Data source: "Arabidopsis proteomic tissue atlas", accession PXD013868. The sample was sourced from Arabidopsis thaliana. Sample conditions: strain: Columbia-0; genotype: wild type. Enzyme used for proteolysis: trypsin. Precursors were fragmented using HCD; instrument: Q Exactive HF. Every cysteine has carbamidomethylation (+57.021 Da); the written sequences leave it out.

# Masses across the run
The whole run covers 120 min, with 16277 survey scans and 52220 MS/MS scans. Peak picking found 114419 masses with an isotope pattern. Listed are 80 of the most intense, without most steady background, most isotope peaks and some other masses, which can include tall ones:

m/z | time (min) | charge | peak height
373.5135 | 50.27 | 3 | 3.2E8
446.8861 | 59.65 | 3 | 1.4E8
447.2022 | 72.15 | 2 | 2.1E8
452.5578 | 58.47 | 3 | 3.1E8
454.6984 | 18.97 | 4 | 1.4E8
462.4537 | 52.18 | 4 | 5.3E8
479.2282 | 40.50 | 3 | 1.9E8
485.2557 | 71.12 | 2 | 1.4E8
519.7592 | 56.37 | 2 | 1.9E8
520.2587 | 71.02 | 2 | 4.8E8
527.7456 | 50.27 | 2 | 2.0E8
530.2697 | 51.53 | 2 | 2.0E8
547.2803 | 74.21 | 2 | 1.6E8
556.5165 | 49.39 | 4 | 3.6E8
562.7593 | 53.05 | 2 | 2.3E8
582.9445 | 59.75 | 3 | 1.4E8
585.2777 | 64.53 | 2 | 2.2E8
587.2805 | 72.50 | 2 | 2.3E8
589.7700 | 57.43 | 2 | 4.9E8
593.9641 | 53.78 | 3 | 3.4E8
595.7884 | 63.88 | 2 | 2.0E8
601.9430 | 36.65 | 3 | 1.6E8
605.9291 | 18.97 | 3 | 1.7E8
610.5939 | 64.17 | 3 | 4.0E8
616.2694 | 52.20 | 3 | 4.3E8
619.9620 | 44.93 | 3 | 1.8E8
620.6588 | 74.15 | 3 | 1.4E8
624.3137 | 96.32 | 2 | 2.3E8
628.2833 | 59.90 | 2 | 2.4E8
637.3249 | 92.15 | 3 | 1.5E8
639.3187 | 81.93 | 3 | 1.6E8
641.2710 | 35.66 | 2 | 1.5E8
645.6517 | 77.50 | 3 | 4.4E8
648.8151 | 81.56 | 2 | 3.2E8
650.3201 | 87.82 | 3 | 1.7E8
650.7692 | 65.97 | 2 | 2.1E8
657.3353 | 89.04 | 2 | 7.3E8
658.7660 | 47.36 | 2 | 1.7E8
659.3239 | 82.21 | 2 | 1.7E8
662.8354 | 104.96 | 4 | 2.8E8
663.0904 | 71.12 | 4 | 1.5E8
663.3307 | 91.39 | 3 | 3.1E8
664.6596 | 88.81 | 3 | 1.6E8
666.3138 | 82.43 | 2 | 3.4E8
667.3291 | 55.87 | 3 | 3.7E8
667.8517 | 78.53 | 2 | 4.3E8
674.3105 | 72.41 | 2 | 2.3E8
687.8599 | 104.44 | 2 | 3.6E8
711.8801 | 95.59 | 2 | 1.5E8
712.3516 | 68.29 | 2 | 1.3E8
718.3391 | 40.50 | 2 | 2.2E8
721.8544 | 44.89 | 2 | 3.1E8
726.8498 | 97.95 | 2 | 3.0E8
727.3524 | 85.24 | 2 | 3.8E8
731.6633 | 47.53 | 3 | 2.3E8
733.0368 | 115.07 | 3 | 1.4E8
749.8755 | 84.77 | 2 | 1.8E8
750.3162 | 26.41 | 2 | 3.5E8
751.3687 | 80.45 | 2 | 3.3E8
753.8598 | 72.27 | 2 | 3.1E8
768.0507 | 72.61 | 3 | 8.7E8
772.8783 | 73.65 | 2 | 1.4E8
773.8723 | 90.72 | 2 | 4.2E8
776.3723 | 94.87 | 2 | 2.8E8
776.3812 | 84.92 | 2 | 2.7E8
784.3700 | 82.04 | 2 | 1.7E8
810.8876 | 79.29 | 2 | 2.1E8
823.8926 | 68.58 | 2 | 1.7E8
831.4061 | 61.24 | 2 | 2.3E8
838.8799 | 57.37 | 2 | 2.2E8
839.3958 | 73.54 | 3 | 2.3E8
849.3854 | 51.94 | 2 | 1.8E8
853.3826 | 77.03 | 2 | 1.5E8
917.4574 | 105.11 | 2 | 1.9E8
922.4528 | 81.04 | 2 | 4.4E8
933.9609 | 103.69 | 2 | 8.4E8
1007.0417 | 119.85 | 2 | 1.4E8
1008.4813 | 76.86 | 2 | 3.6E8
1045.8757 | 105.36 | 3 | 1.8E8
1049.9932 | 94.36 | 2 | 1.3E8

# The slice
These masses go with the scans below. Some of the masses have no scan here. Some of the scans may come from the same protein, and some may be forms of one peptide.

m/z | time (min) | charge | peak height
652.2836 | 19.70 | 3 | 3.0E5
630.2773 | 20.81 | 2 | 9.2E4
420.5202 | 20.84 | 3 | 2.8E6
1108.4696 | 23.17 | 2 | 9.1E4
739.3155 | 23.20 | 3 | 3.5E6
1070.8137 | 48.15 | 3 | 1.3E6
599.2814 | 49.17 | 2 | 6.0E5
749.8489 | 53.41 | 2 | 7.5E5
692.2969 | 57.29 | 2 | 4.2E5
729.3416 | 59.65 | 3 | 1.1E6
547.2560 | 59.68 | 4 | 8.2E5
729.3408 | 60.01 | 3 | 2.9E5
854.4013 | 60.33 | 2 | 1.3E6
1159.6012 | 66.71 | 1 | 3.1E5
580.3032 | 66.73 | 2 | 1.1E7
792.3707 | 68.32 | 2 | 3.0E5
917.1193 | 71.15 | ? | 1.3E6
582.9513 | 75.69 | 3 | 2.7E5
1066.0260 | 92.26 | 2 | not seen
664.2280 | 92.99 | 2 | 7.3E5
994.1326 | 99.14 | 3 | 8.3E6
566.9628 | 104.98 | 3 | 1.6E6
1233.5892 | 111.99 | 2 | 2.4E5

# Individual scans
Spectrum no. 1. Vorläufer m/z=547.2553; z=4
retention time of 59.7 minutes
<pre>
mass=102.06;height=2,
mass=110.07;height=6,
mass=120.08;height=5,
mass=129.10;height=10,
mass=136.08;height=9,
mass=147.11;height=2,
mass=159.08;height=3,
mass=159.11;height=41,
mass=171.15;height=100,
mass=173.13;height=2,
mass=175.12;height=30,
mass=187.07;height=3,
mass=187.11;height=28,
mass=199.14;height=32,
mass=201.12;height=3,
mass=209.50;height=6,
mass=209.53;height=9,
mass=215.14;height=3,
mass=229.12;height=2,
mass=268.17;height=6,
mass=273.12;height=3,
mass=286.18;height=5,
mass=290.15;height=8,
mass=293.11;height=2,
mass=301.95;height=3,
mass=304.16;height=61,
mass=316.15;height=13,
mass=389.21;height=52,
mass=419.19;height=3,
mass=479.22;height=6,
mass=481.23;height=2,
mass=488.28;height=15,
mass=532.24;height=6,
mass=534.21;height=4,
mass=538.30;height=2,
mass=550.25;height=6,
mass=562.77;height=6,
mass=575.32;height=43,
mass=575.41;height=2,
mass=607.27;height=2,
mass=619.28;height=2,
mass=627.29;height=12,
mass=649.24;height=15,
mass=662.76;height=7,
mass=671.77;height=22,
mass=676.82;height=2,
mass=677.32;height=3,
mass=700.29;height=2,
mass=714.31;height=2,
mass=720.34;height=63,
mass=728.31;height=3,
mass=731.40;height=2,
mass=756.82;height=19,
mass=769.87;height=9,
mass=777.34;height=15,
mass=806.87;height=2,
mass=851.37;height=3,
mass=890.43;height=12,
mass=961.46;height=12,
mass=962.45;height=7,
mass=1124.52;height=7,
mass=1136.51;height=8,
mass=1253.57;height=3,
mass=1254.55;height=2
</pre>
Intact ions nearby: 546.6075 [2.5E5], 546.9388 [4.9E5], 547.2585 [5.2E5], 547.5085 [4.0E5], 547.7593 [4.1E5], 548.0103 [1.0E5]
Identified fragments: y(1) 175.12; y(2) 290.15; y(3) 389.21; y(4) 488.28; y(5) 575.32; y(7) 731.40; b(2) 187.07; b(12)(2+) 671.77; b(13)(2+) 728.31; b(14)(2+) 756.82; b(12)-H2O(2+) 662.76; a(2) 159.08; a(3) 273.12; int. VSV-H2O 268.17; int. VSV 286.18; int. LDS 316.15; E immonium 102.06; H immonium 110.07; Y immonium 136.08
Peptide: GENSYSHHLDSDIGVSVVDR, high, 90%
Protein: hypothetical protein (AT9943_LOCUS707, A0A7G2DPC3)

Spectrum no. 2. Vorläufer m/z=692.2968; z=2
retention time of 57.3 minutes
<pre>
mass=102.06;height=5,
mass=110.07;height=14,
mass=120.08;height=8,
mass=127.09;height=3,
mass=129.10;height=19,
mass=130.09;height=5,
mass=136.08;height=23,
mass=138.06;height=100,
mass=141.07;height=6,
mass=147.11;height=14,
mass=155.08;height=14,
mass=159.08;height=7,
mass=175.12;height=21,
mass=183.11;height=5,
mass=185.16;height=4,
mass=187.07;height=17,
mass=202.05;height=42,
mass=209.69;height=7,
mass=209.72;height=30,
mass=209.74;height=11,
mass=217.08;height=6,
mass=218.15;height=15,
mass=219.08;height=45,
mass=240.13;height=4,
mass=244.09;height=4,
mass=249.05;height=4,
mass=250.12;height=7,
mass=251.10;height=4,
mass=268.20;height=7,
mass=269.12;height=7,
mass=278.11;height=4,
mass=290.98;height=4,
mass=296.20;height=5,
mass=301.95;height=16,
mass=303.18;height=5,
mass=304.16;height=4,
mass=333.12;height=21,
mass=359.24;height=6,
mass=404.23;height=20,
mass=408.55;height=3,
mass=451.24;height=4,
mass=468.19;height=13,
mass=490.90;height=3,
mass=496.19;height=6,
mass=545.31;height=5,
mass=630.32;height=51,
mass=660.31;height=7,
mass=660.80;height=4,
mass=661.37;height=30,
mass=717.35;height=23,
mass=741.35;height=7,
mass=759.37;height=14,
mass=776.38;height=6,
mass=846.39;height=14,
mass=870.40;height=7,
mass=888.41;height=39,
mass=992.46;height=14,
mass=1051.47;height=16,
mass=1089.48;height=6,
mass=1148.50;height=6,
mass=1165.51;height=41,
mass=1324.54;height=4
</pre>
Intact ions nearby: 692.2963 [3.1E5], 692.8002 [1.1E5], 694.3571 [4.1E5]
Identified fragments: y(1) 147.11; y(2) 218.15; y(3) 404.23; y(5) 630.32; y(6) 759.37; y(7) 888.41; y(8) 1051.47; y(9) 1165.51; b(2) 219.08; b(3) 333.12; b(4) 496.19; y(1)-H2O 129.10; y(1)-NH3 130.09; y(6)-H2O 741.35; y(7)-H2O 870.40; y(9)-NH3 1148.50; b(2)-CH4SO 155.08; b(3)-CH4SO 269.12; a(4) 468.19; E immonium 102.06; Y immonium 136.08
Peptide: AM[Oxidation]NYEEPEWAK, very high, 99%
Protein: DNAJ protein JJJ1 homolog (JJJ1, Q9C911)

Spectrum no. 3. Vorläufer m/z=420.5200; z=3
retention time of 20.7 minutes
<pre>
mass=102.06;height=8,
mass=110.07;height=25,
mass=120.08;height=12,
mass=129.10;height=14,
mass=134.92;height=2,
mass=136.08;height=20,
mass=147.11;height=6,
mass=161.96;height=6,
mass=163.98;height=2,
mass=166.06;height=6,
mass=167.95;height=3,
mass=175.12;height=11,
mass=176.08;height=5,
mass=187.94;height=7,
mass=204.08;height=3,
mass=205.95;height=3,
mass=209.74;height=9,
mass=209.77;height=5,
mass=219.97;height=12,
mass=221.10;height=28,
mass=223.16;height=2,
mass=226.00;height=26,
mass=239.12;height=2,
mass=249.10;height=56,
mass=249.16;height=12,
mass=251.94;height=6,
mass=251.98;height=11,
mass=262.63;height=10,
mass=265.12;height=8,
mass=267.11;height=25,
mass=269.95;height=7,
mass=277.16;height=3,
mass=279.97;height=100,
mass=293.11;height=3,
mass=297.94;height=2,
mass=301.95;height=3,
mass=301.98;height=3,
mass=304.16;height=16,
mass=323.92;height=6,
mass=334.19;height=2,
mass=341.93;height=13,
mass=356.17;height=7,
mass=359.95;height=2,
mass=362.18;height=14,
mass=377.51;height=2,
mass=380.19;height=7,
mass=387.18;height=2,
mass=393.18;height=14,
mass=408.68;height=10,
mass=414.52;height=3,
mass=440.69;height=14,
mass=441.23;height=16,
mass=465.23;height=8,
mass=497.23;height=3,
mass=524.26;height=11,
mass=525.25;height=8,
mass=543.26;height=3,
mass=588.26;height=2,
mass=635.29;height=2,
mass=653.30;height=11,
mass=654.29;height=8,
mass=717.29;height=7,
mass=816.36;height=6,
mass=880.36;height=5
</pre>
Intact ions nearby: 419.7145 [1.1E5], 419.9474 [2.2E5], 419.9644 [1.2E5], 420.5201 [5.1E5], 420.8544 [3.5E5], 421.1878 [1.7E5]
Identified fragments: y(1) 175.12; y(2) 304.16; y(3) 441.23; y(4) 588.26; y(5) 717.29; y(6) 880.36; y(6)(2+) 440.69; y(7)(2+) 497.23; y(8)(3+) 377.51; b(2) 267.11; b(3) 380.19; b(4) 543.26; y(4)-CH4SO 524.26; y(5)-CH4SO 653.30; y(6)-CH4SO(2+) 408.68; y(7)-CH4SO(2+) 465.23; b(2)-H2O 249.10; b(3)-H2O 362.18; b(4)-H2O 525.25; b(5)-H2O 654.29; a(1) 102.06; a(2) 239.12; p-H2O(3+) 414.52; H immonium 110.07; Y immonium 136.08
Peptide: EHIYEM[Oxidation]HER, very high, 99%
Protein: hypothetical protein (AXX17_At1g61270, A0A178W1I8)

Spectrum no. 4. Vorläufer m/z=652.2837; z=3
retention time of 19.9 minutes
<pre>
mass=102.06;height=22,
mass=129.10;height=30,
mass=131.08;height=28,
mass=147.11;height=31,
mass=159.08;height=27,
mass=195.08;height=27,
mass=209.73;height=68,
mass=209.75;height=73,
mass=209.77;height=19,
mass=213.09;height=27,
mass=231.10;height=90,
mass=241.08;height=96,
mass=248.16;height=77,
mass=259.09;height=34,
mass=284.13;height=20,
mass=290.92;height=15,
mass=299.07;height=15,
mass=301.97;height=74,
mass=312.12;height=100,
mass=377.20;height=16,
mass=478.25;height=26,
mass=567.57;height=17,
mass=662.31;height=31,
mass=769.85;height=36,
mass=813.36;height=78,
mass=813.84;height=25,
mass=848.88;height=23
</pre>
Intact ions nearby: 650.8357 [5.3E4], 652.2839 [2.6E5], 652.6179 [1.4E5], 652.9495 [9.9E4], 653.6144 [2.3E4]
Identified fragments: y(1) 147.11; y(2) 248.16; y(3) 377.20; y(4) 478.25; y(11)(2+) 662.31; y(13)(2+) 769.85; y(14)(2+) 813.36; y(15)(2+) 848.88; b(2) 259.09; y(1)-H2O 129.10; b(2)-H2O 241.08; b(3)-H2O 312.12; a(1) 102.06; a(2) 231.10; int. AS-CO 131.08; int. AS 159.08
Peptide: EEASSQEESKENETETK, very high, 99%
Protein: Uncharacterized protein (At2g22795, F4IKG5)

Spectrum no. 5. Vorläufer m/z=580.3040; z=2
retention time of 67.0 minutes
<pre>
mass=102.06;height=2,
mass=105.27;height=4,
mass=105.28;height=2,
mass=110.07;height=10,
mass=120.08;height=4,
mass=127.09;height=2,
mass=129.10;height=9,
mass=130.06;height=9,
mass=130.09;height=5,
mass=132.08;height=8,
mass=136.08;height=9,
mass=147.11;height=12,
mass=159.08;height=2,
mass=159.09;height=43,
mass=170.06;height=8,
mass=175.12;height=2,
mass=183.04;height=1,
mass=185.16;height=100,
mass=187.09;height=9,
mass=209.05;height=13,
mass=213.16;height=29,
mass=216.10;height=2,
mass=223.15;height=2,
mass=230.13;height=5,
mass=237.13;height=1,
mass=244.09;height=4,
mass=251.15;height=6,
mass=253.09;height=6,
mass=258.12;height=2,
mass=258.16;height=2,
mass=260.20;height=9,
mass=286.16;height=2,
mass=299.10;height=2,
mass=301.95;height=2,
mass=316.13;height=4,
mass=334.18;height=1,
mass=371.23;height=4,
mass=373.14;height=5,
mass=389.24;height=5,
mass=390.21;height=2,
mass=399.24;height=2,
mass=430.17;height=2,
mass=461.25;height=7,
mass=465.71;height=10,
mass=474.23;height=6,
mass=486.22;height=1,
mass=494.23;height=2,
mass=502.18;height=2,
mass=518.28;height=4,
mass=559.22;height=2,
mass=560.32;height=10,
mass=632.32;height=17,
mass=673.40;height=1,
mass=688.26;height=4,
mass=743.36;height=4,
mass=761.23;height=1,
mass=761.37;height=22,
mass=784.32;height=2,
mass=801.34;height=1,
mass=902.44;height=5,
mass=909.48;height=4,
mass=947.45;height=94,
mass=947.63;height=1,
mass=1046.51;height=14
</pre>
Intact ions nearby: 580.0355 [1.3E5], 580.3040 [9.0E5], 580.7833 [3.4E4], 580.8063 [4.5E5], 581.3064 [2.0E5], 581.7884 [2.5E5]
Identified fragments: y(1) 147.11; y(2) 260.20; y(3) 389.24; y(4) 518.28; y(5) 632.32; y(6) 761.37; y(7) 947.45; y(7)(2+) 474.23; y(8) 1046.51; b(2) 213.16; b(3) 399.24; y(1)-H2O 129.10; y(1)-NH3 130.09; y(3)-H2O 371.23; y(6)-H2O 743.36; y(7)-NH3(2+) 465.71; a(2) 185.16; int. EN-CO 216.10; int. EN 244.09; int. VW-CO 258.16; int. VW 286.16; int. WE 316.13; int. ENE 373.14; int. WEN 430.17; int. NEEL 486.22; int. ENEE 502.18; int. WENE 559.22; E immonium 102.06; W immonium 159.09
Peptide: IVWENEELK, very high, 99%
Protein: Dihydropyrimidinase (PYD2, Q9FMP3)

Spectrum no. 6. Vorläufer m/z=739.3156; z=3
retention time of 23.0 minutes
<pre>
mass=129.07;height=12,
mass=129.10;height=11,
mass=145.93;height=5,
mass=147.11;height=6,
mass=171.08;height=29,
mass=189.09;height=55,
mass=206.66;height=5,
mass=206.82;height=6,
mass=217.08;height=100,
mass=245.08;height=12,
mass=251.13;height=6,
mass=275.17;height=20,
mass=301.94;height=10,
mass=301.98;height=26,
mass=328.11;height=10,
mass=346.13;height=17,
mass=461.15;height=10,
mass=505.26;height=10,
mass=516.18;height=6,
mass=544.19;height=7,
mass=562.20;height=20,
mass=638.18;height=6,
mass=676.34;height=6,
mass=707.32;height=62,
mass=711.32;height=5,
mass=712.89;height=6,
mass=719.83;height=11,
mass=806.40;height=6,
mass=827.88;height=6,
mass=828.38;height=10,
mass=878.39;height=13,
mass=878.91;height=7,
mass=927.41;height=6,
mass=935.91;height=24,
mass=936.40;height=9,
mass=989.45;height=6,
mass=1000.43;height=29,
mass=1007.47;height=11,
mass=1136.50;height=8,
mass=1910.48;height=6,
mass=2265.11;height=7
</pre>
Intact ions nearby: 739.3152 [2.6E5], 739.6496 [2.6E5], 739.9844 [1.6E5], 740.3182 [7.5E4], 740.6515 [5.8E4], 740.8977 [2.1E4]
Identified fragments: y(1) 147.11; y(2) 275.17; y(4) 505.26; y(6) 707.32; y(7) 806.40; y(9) 1007.47; y(10) 1136.50; y(13)(2+) 719.83; y(15)(2+) 827.88; y(16)(2+) 878.39; y(17)(2+) 935.91; y(18)(2+) 1000.43; b(2) 217.08; b(3) 346.13; b(4) 461.15; b(5) 562.20; y(1)-H2O 129.10; y(9)-H2O 989.45; y(13)-NH3(2+) 711.32; y(17)-NH3(2+) 927.41; b(3)-H2O 328.11; b(5)-H2O 544.19; a(2) 189.09; int. DE 245.08; y(15)(2+) 13C 828.38
Peptide: TDEDTSESSKENSVSDTEQK, very high, 99%
Protein: Uncharacterized protein (At2g22795, F4IKG5)

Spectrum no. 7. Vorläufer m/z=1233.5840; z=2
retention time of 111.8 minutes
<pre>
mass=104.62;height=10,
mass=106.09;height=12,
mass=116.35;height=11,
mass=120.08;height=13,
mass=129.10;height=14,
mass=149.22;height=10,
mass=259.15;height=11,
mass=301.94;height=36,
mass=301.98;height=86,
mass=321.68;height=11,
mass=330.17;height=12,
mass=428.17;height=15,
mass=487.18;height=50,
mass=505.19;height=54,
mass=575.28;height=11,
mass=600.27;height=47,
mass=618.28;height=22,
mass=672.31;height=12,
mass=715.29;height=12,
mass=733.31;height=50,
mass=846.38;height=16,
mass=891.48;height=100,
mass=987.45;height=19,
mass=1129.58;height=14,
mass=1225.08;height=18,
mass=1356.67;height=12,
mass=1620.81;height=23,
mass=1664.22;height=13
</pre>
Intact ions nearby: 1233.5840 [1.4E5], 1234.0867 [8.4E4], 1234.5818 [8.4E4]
Identified fragments: y(7) 891.48; y(9) 1129.58; y(13) 1620.81; b(4) 505.19; b(5) 618.28; b(6) 733.31; b(7) 846.38; y(1)-H2O 129.10; b(4)-H2O 487.18; b(5)-H2O 600.27; b(6)-H2O 715.29; p-NH3(2+) 1225.08; F immonium 120.08
Peptide: [Gln->pyro-Glu]-QYETLDLFTNETHPQFQLMK, high, 90%
Protein: DExH-box ATP-dependent RNA helicase DExH14 (BRR2C, Q9FNQ1)

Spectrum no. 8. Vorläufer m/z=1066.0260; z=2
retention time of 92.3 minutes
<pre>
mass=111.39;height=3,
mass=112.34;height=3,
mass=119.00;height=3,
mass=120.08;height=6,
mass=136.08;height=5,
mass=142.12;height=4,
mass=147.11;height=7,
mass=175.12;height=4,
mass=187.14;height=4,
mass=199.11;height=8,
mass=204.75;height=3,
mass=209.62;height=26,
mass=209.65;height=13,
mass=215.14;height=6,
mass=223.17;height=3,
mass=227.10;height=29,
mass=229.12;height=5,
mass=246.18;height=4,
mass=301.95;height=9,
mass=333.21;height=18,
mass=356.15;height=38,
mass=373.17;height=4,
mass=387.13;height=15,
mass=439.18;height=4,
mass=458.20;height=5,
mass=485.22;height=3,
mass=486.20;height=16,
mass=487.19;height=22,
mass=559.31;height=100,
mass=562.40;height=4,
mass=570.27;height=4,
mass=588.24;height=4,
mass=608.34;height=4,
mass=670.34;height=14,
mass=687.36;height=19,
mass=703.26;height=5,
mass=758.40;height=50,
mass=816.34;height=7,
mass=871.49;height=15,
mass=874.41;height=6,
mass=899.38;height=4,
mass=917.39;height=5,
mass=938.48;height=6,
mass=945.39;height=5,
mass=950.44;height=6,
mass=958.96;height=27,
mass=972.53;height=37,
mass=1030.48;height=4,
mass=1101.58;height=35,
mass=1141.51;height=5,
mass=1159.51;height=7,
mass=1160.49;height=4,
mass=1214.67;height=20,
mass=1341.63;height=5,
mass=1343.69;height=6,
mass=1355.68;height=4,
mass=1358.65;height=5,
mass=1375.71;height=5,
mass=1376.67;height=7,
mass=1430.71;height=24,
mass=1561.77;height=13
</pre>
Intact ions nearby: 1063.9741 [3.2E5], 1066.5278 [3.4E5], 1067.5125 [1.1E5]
Identified fragments: y(1) 147.11; y(2) 246.18; y(3) 333.21; y(5) 559.31; y(6) 687.36; y(7) 758.40; y(8) 871.49; y(9) 972.53; y(10) 1101.58; y(11) 1214.67; y(12) 1343.69; y(14) 1561.77; y(17)(2+) 958.96; b(2) 215.14; b(5) 570.27; b(8) 917.39; b(9) 1030.48; b(10) 1159.51; y(6)-NH3 670.34; y(17)-NH3(2+) 950.44; b(8)-H2O 899.38; b(10)-H2O 1141.51; a(2) 187.14; int. TP 199.11; int. PE 227.10; int. PEE 356.15; int. PEEM 487.19; int. PEEMSE 703.26
Peptide: LTPEEMSELETIAQPESVK, very high, 99%
Protein: Probable aldo-keto reductase 3 (At1g60690, O22707)

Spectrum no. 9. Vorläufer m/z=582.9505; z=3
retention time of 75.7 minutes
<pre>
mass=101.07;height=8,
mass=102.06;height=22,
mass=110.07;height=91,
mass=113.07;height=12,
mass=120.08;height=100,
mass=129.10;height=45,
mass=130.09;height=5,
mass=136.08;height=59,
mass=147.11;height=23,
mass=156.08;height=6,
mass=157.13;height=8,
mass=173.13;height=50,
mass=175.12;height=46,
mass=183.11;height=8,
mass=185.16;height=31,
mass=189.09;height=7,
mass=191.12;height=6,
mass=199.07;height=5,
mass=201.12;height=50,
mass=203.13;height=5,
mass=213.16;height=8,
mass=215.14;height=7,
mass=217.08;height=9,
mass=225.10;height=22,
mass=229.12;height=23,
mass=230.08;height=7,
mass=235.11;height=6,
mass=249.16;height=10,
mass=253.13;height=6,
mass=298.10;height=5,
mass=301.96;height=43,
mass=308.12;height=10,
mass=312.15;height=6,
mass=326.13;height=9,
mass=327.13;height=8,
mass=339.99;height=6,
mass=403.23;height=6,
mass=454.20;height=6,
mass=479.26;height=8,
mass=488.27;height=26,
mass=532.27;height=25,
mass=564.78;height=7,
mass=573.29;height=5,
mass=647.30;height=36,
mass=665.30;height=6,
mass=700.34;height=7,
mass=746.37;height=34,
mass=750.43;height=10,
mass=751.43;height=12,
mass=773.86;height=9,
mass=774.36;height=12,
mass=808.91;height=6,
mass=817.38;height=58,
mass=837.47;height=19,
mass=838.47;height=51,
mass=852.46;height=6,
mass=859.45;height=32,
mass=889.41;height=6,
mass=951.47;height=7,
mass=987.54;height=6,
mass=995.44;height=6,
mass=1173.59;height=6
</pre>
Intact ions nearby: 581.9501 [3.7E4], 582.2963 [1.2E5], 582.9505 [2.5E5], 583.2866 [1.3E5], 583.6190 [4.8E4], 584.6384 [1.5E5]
Identified fragments: y(1) 147.11; y(6) 774.36; y(11)(2+) 700.34; y(12)(2+) 773.86; b(2) 201.12; b(7) 817.38; y(1)-H2O 129.10; y(1)-NH3 130.09; b(2)-H2O 183.11; a(2) 173.13
Peptide: LSM[Oxidation]DPTRRPWCPSK, low, 40% or THIYEENLVDEDLR isolated at M+1, very low, 30%
Protein: Defensin-like protein 247 (SCRL6, P82625), if the peptide is right

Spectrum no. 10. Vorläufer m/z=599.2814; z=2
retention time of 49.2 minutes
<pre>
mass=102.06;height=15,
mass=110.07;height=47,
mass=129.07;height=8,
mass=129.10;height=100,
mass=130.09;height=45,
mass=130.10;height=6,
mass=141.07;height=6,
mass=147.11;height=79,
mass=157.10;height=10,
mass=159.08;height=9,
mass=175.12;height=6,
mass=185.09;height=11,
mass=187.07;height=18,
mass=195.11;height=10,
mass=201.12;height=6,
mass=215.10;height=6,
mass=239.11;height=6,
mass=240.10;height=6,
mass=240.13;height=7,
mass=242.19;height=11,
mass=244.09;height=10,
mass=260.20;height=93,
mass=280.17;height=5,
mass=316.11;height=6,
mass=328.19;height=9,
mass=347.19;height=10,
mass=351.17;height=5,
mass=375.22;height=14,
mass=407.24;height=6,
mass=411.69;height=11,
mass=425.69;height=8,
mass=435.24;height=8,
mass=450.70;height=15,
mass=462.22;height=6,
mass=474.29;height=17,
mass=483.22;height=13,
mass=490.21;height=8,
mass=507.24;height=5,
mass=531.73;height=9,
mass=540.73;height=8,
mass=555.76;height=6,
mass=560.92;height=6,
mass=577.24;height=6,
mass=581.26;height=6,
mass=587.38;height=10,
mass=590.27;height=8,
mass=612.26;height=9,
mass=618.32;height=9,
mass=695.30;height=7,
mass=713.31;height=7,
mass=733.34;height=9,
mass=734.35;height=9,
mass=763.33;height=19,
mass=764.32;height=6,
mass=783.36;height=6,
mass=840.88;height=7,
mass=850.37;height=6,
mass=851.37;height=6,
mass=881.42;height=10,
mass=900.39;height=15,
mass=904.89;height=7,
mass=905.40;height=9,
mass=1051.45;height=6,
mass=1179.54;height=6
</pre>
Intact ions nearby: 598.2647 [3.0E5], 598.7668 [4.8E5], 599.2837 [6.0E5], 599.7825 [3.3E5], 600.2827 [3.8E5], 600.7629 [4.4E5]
Identified fragments: y(1) 147.11; y(3) 347.19; y(4) 462.22; y(5) 577.24; y(6) 763.33; y(7) 900.39; y(7)(2+) 450.70; y(8)(2+) 507.24; y(9)(2+) 555.76; b(2) 185.09; b(4) 435.24; b(7) 851.37; b(9) 1051.45; y(1)-H2O 129.10; y(1)-NH3 130.09; b(3)-H2O 280.17; a(2) 157.10; a(4) 407.24; p-H2O(2+) 590.27; int. DAE 316.11; E immonium 102.06; H immonium 110.07; y(1)-H2O 13C 130.10
Peptide: SPLHWDDAEK, very high, 99%
Protein: Protein LUTEIN DEFICIENT 5, chloroplastic (CYP97A3, Q93VK5)

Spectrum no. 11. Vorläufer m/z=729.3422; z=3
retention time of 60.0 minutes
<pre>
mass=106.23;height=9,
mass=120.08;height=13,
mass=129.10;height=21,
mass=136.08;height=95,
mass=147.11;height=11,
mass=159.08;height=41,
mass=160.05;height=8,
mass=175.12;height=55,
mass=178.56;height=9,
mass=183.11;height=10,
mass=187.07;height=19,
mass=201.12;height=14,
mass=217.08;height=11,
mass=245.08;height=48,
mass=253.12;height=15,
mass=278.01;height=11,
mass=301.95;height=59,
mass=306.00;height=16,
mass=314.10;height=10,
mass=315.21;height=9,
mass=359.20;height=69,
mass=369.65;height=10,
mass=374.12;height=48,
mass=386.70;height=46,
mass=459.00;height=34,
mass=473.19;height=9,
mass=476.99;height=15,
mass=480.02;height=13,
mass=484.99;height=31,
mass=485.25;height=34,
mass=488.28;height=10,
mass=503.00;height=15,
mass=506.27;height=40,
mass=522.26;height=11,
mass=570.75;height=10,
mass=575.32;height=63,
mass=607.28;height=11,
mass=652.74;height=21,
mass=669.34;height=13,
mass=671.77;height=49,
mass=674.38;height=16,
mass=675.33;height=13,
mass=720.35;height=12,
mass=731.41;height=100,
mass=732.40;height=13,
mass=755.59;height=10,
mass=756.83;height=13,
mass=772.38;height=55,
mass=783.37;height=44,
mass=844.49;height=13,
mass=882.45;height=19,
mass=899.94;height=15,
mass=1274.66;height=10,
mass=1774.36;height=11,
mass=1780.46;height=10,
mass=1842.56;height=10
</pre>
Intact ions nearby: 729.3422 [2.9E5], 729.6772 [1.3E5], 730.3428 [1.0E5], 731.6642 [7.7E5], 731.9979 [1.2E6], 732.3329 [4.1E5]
Same neutral mass as scan 1, in a different charge state and at about the same time. Shared peaks include that scan's b(2), b(12)(2+), b(14)(2+), y(1), y(4), y(5) and y(7).
Identified fragments: y(1) 175.12; y(4) 488.28; y(5) 575.32; y(6) 674.38; y(7) 731.41; y(8) 844.49; y(12) 1274.66; y(16)(2+) 899.94; b(2) 187.07; b(10)(2+) 570.75; b(12)(2+) 671.77; b(14)(2+) 756.83; a(2) 159.08; Y immonium 136.08
Peptide: GENSYSHHLDSDIGVSVVDR, very high, 99%
Protein: hypothetical protein (AT9943_LOCUS707, A0A7G2DPC3)

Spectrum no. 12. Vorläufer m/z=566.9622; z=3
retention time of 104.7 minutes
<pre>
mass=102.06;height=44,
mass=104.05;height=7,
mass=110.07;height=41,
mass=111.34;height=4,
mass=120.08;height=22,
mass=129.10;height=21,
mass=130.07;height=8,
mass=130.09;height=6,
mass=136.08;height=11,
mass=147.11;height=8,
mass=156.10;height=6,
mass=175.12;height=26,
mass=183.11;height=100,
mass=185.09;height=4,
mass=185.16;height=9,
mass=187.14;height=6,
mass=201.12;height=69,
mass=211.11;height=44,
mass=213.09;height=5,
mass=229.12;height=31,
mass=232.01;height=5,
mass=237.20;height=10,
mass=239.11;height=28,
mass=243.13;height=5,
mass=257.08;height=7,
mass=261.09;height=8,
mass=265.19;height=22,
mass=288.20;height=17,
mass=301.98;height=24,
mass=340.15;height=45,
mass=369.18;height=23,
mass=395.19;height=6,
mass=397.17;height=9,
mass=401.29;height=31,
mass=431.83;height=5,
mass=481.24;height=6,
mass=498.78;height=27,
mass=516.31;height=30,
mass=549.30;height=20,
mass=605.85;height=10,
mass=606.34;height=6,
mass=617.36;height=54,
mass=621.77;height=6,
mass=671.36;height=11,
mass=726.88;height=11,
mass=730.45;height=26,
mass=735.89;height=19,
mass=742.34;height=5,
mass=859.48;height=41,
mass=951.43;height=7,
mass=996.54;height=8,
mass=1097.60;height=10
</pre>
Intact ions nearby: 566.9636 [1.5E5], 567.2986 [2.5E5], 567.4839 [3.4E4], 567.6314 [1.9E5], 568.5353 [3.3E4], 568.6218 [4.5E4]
Identified fragments: y(1) 175.12; y(2) 288.20; y(3) 401.29; y(4) 516.31; y(5) 617.36; y(6) 730.45; y(7) 859.48; y(8) 996.54; y(8)(2+) 498.78; y(9) 1097.60; y(9)(2+) 549.30; y(10)(2+) 605.85; y(11)(2+) 671.36; y(12)(2+) 735.89; b(2) 229.12; y(12)-H2O(2+) 726.88; b(2)-H2O 211.11; b(3)-H2O 340.15; b(8)-H2O 951.43; a(1) 102.06; a(2) 201.12; int. TH 239.11; int. EI 243.13; int. EM 261.09; int. LTHE 481.24; M immonium 104.05; H immonium 110.07
Peptide: EVEMLTHEITDLLR, very high, 99%
Protein: Syntaxin-42 (SYP42, Q9SWH4)

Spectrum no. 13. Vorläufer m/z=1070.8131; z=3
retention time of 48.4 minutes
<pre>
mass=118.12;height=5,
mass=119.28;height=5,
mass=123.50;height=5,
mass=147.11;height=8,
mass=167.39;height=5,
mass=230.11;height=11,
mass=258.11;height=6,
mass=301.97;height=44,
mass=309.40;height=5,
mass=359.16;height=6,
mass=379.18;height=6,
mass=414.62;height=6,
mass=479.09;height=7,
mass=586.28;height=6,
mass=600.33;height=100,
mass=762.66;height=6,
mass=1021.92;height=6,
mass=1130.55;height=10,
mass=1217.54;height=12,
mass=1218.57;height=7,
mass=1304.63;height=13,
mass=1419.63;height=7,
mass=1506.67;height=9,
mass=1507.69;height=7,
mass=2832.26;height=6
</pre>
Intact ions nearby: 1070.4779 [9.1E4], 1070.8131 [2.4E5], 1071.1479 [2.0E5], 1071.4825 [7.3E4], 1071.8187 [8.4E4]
Identified fragments: y(1) 147.11; y(5) 600.33; y(10) 1130.55; y(12) 1304.63; y(13) 1419.63; y(14) 1506.67; b(11) 1217.54; int. TQ 230.11; int. QE 258.11; int. TQE 359.16
Peptide: EESNKNGETEVTQEQSDSSSDTNLPQEVK isolated at M+1, moderate, 70% or EESNKN[Deamidated]GETEVTQEQSDSSSDTNLPQEVK, very low, 15%
Protein: Uncharacterized protein (At2g22795, F4IKG5)

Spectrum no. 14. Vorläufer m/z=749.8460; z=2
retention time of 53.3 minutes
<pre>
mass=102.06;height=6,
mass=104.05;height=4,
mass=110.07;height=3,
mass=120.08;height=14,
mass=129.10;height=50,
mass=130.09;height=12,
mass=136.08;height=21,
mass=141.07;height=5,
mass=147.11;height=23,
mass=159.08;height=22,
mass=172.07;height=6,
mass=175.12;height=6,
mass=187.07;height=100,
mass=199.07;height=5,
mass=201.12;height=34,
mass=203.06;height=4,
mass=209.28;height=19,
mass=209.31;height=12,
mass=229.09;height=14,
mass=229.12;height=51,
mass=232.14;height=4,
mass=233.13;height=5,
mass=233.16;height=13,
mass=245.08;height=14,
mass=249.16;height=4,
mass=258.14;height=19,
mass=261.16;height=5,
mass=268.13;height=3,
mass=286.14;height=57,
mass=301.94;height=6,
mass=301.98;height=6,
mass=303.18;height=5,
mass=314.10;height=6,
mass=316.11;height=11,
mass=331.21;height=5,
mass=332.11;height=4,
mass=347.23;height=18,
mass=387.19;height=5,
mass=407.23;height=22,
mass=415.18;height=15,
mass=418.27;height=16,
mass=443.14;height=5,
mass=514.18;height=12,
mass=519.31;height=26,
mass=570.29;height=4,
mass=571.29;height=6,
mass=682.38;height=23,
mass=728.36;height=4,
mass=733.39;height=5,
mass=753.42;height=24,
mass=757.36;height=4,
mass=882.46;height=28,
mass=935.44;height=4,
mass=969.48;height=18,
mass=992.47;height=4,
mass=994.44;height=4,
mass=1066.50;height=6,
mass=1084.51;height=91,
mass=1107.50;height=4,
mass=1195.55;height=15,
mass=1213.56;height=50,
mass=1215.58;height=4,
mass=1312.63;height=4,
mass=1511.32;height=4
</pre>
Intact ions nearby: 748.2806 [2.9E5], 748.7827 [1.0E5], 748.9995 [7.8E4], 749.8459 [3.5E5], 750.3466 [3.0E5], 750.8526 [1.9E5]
Identified fragments: y(1) 147.11; y(3) 347.23; y(4) 418.27; y(5) 519.31; y(6) 682.38; y(7) 753.42; y(8) 882.46; y(9) 969.48; y(10) 1084.51; y(11) 1213.56; y(12) 1312.63; b(2) 187.07; b(3) 286.14; b(4) 415.18; y(1)-H2O 129.10; y(1)-NH3 130.09; y(10)-H2O 1066.50; y(11)-H2O 1195.55; b(3)-H2O 268.13; a(2) 159.08; a(3) 258.14; a(4) 387.19; int. SL 201.12; int. N[Deamidated]S 203.06; int. EV 229.12; int. EN[Deamidated] 245.08; int. EN[Deamidated]S-H2O 314.10; int. EN[Deamidated]S 332.11; E immonium 102.06; Y immonium 136.08
Peptide: GEVEN[Deamidated]SEAYTASLK, very high, 99%
Protein: Probable sucrose-phosphatase 2 (SPP2, Q9SJ66)

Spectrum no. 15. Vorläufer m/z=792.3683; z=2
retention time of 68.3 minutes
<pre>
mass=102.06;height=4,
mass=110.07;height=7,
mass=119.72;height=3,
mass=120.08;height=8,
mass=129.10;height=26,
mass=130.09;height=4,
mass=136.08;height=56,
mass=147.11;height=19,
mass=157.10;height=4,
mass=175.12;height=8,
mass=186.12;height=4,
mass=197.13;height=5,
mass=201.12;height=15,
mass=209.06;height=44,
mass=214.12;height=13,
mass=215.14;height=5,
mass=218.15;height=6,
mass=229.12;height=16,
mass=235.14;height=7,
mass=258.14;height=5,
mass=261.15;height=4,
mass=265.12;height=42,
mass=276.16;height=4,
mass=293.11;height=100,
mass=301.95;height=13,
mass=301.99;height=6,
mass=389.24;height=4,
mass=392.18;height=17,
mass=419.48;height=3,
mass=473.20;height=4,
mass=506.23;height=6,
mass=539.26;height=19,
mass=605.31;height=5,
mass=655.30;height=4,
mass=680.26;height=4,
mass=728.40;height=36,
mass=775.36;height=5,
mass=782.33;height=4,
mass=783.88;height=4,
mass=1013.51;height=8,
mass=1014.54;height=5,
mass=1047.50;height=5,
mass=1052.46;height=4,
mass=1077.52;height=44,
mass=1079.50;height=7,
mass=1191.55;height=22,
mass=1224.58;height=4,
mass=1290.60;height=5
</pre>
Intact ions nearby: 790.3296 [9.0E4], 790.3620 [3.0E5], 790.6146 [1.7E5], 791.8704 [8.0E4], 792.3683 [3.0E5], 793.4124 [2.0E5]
Identified fragments: y(1) 147.11; y(2) 276.16; y(3) 389.24; y(5) 605.31; y(9) 1077.52; y(9)(2+) 539.26; y(10) 1191.55; b(2) 293.11; b(3) 392.18; b(4) 506.23; y(1)-H2O 129.10; y(1)-NH3 130.09; y(2)-H2O 258.14; y(9)-CH4SO 1013.51; a(2) 265.12; int. VN-CO 186.12; int. IS 201.12; int. VN 214.12; int. EV 229.12; int. PDM[Oxidation]I 473.20; E immonium 102.06; Y immonium 136.08
Peptide: YEVNPDM[Oxidation]ISEIEK isolated at M+1, very high, 99%
Protein: CTP synthase (C24_LOCUS12424, A0A5S9XBQ0)

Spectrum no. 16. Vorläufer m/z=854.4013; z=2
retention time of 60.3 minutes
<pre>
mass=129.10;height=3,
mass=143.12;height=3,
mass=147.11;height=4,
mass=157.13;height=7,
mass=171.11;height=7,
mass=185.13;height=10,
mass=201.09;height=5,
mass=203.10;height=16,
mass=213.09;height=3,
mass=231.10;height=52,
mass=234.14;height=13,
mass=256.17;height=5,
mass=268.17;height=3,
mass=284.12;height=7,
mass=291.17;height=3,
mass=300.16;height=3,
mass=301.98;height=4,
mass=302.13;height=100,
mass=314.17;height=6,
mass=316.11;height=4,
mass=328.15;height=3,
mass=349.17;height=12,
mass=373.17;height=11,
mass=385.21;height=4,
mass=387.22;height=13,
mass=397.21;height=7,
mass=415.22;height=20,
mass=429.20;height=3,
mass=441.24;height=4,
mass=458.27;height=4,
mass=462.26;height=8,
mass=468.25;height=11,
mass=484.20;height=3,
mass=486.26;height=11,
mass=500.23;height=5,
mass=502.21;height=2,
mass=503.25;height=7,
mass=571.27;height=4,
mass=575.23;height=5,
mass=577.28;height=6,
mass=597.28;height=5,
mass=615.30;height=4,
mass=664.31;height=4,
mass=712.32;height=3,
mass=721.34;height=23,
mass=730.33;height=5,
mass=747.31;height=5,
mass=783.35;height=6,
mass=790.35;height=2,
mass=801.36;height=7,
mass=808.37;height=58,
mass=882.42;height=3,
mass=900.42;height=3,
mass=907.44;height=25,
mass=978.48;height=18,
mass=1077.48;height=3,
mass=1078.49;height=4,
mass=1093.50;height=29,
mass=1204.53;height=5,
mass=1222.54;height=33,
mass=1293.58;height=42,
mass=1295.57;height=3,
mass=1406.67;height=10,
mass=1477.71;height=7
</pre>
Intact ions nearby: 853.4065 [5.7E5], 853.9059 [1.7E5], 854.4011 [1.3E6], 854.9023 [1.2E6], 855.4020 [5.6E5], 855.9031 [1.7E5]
Identified fragments: y(1) 147.11; y(2) 234.14; y(3) 349.17; y(4) 462.26; y(5) 577.28; y(6) 664.31; y(7) 721.34; y(8) 808.37; y(9) 907.44; y(10) 978.48; y(11) 1093.50; y(12) 1222.54; y(13) 1293.58; y(14) 1406.67; y(15) 1477.71; b(2) 231.10; b(3) 302.13; b(4) 415.22; b(5) 486.26; b(6) 615.30; b(7) 730.33; b(8) 801.36; b(9) 900.42; y(1)-H2O 129.10; y(8)-H2O 790.35; y(12)-H2O 1204.53; b(2)-H2O 213.09; b(3)-H2O 284.12; b(4)-H2O 397.21; b(5)-H2O 468.25; b(6)-H2O 597.28; b(7)-H2O 712.32; b(8)-H2O 783.35; b(9)-H2O 882.42; a(2) 203.10; a(4) 387.22; int. AV-CO 143.12; int. AL-CO 157.13; int. AV 171.11; int. AL 185.13; int. EA 201.09; int. ALA 256.17; int. EAL 314.17; int. AED 316.11; int. DAVS 373.17; int. EALA 385.21; int. LAED 429.20
Peptide: TEALAEDAVSGSDLDSK, very high, 99%
Protein: Phosphatidate phosphatase PAH2 (PAH2, Q9FMN2)

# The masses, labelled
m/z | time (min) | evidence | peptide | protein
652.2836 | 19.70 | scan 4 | EEASSQEESKENETETK | Uncharacterized protein (F4IKG5)
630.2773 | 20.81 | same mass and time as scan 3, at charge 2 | EHIYEM[Oxidation]HER | hypothetical protein (A0A178W1I8)
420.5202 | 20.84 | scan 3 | EHIYEM[Oxidation]HER | hypothetical protein (A0A178W1I8)
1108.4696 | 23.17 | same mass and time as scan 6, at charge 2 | TDEDTSESSKENSVSDTEQK | Uncharacterized protein (F4IKG5)
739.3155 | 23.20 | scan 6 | TDEDTSESSKENSVSDTEQK | Uncharacterized protein (F4IKG5)
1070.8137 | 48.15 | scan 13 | EESNKNGETEVTQEQSDSSSDTNLPQEVK isolated at M+1 (uncertain) | Uncharacterized protein (F4IKG5)
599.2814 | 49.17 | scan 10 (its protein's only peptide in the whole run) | SPLHWDDAEK | CYP97A3 (rests on one peptide)
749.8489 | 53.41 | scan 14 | GEVEN[Deamidated]SEAYTASLK | SPP2
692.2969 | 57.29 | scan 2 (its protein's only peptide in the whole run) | AM[Oxidation]NYEEPEWAK | JJJ1 (rests on one peptide)
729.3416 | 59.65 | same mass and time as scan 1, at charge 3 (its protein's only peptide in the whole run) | GENSYSHHLDSDIGVSVVDR | hypothetical protein (A0A7G2DPC3) (rests on one peptide)
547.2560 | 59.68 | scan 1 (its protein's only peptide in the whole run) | GENSYSHHLDSDIGVSVVDR | hypothetical protein (A0A7G2DPC3) (rests on one peptide)
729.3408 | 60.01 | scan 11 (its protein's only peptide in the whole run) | GENSYSHHLDSDIGVSVVDR | hypothetical protein (A0A7G2DPC3) (rests on one peptide)
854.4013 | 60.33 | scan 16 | TEALAEDAVSGSDLDSK | PAH2
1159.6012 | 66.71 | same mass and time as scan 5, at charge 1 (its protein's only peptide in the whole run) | IVWENEELK | PYD2 (rests on one peptide)
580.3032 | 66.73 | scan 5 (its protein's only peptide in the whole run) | IVWENEELK | PYD2 (rests on one peptide)
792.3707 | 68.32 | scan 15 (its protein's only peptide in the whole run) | YEVNPDM[Oxidation]ISEIEK isolated at M+1 | CTP synthase (A0A5S9XBQ0) (rests on one peptide)
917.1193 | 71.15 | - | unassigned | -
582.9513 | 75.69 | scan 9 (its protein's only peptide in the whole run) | LSM[Oxidation]DPTRRPWCPSK (only a guess) | SCRL6, if the peptide is right (rests on one peptide)
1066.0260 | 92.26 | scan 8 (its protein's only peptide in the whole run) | LTPEEMSELETIAQPESVK | At1g60690 (rests on one peptide)
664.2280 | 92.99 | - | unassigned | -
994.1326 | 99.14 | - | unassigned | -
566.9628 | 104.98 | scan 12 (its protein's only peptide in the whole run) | EVEMLTHEITDLLR | SYP42 (rests on one peptide)
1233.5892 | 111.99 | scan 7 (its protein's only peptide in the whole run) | [Gln->pyro-Glu]-QYETLDLFTNETHPQFQLMK | BRR2C (rests on one peptide)

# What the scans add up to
- Scans 4, 6 and 13: 3 peptides of Uncharacterized protein (At2g22795, F4IKG5). These scans cover residues 550-566, 654-673 and 682-710 of its 734 residues.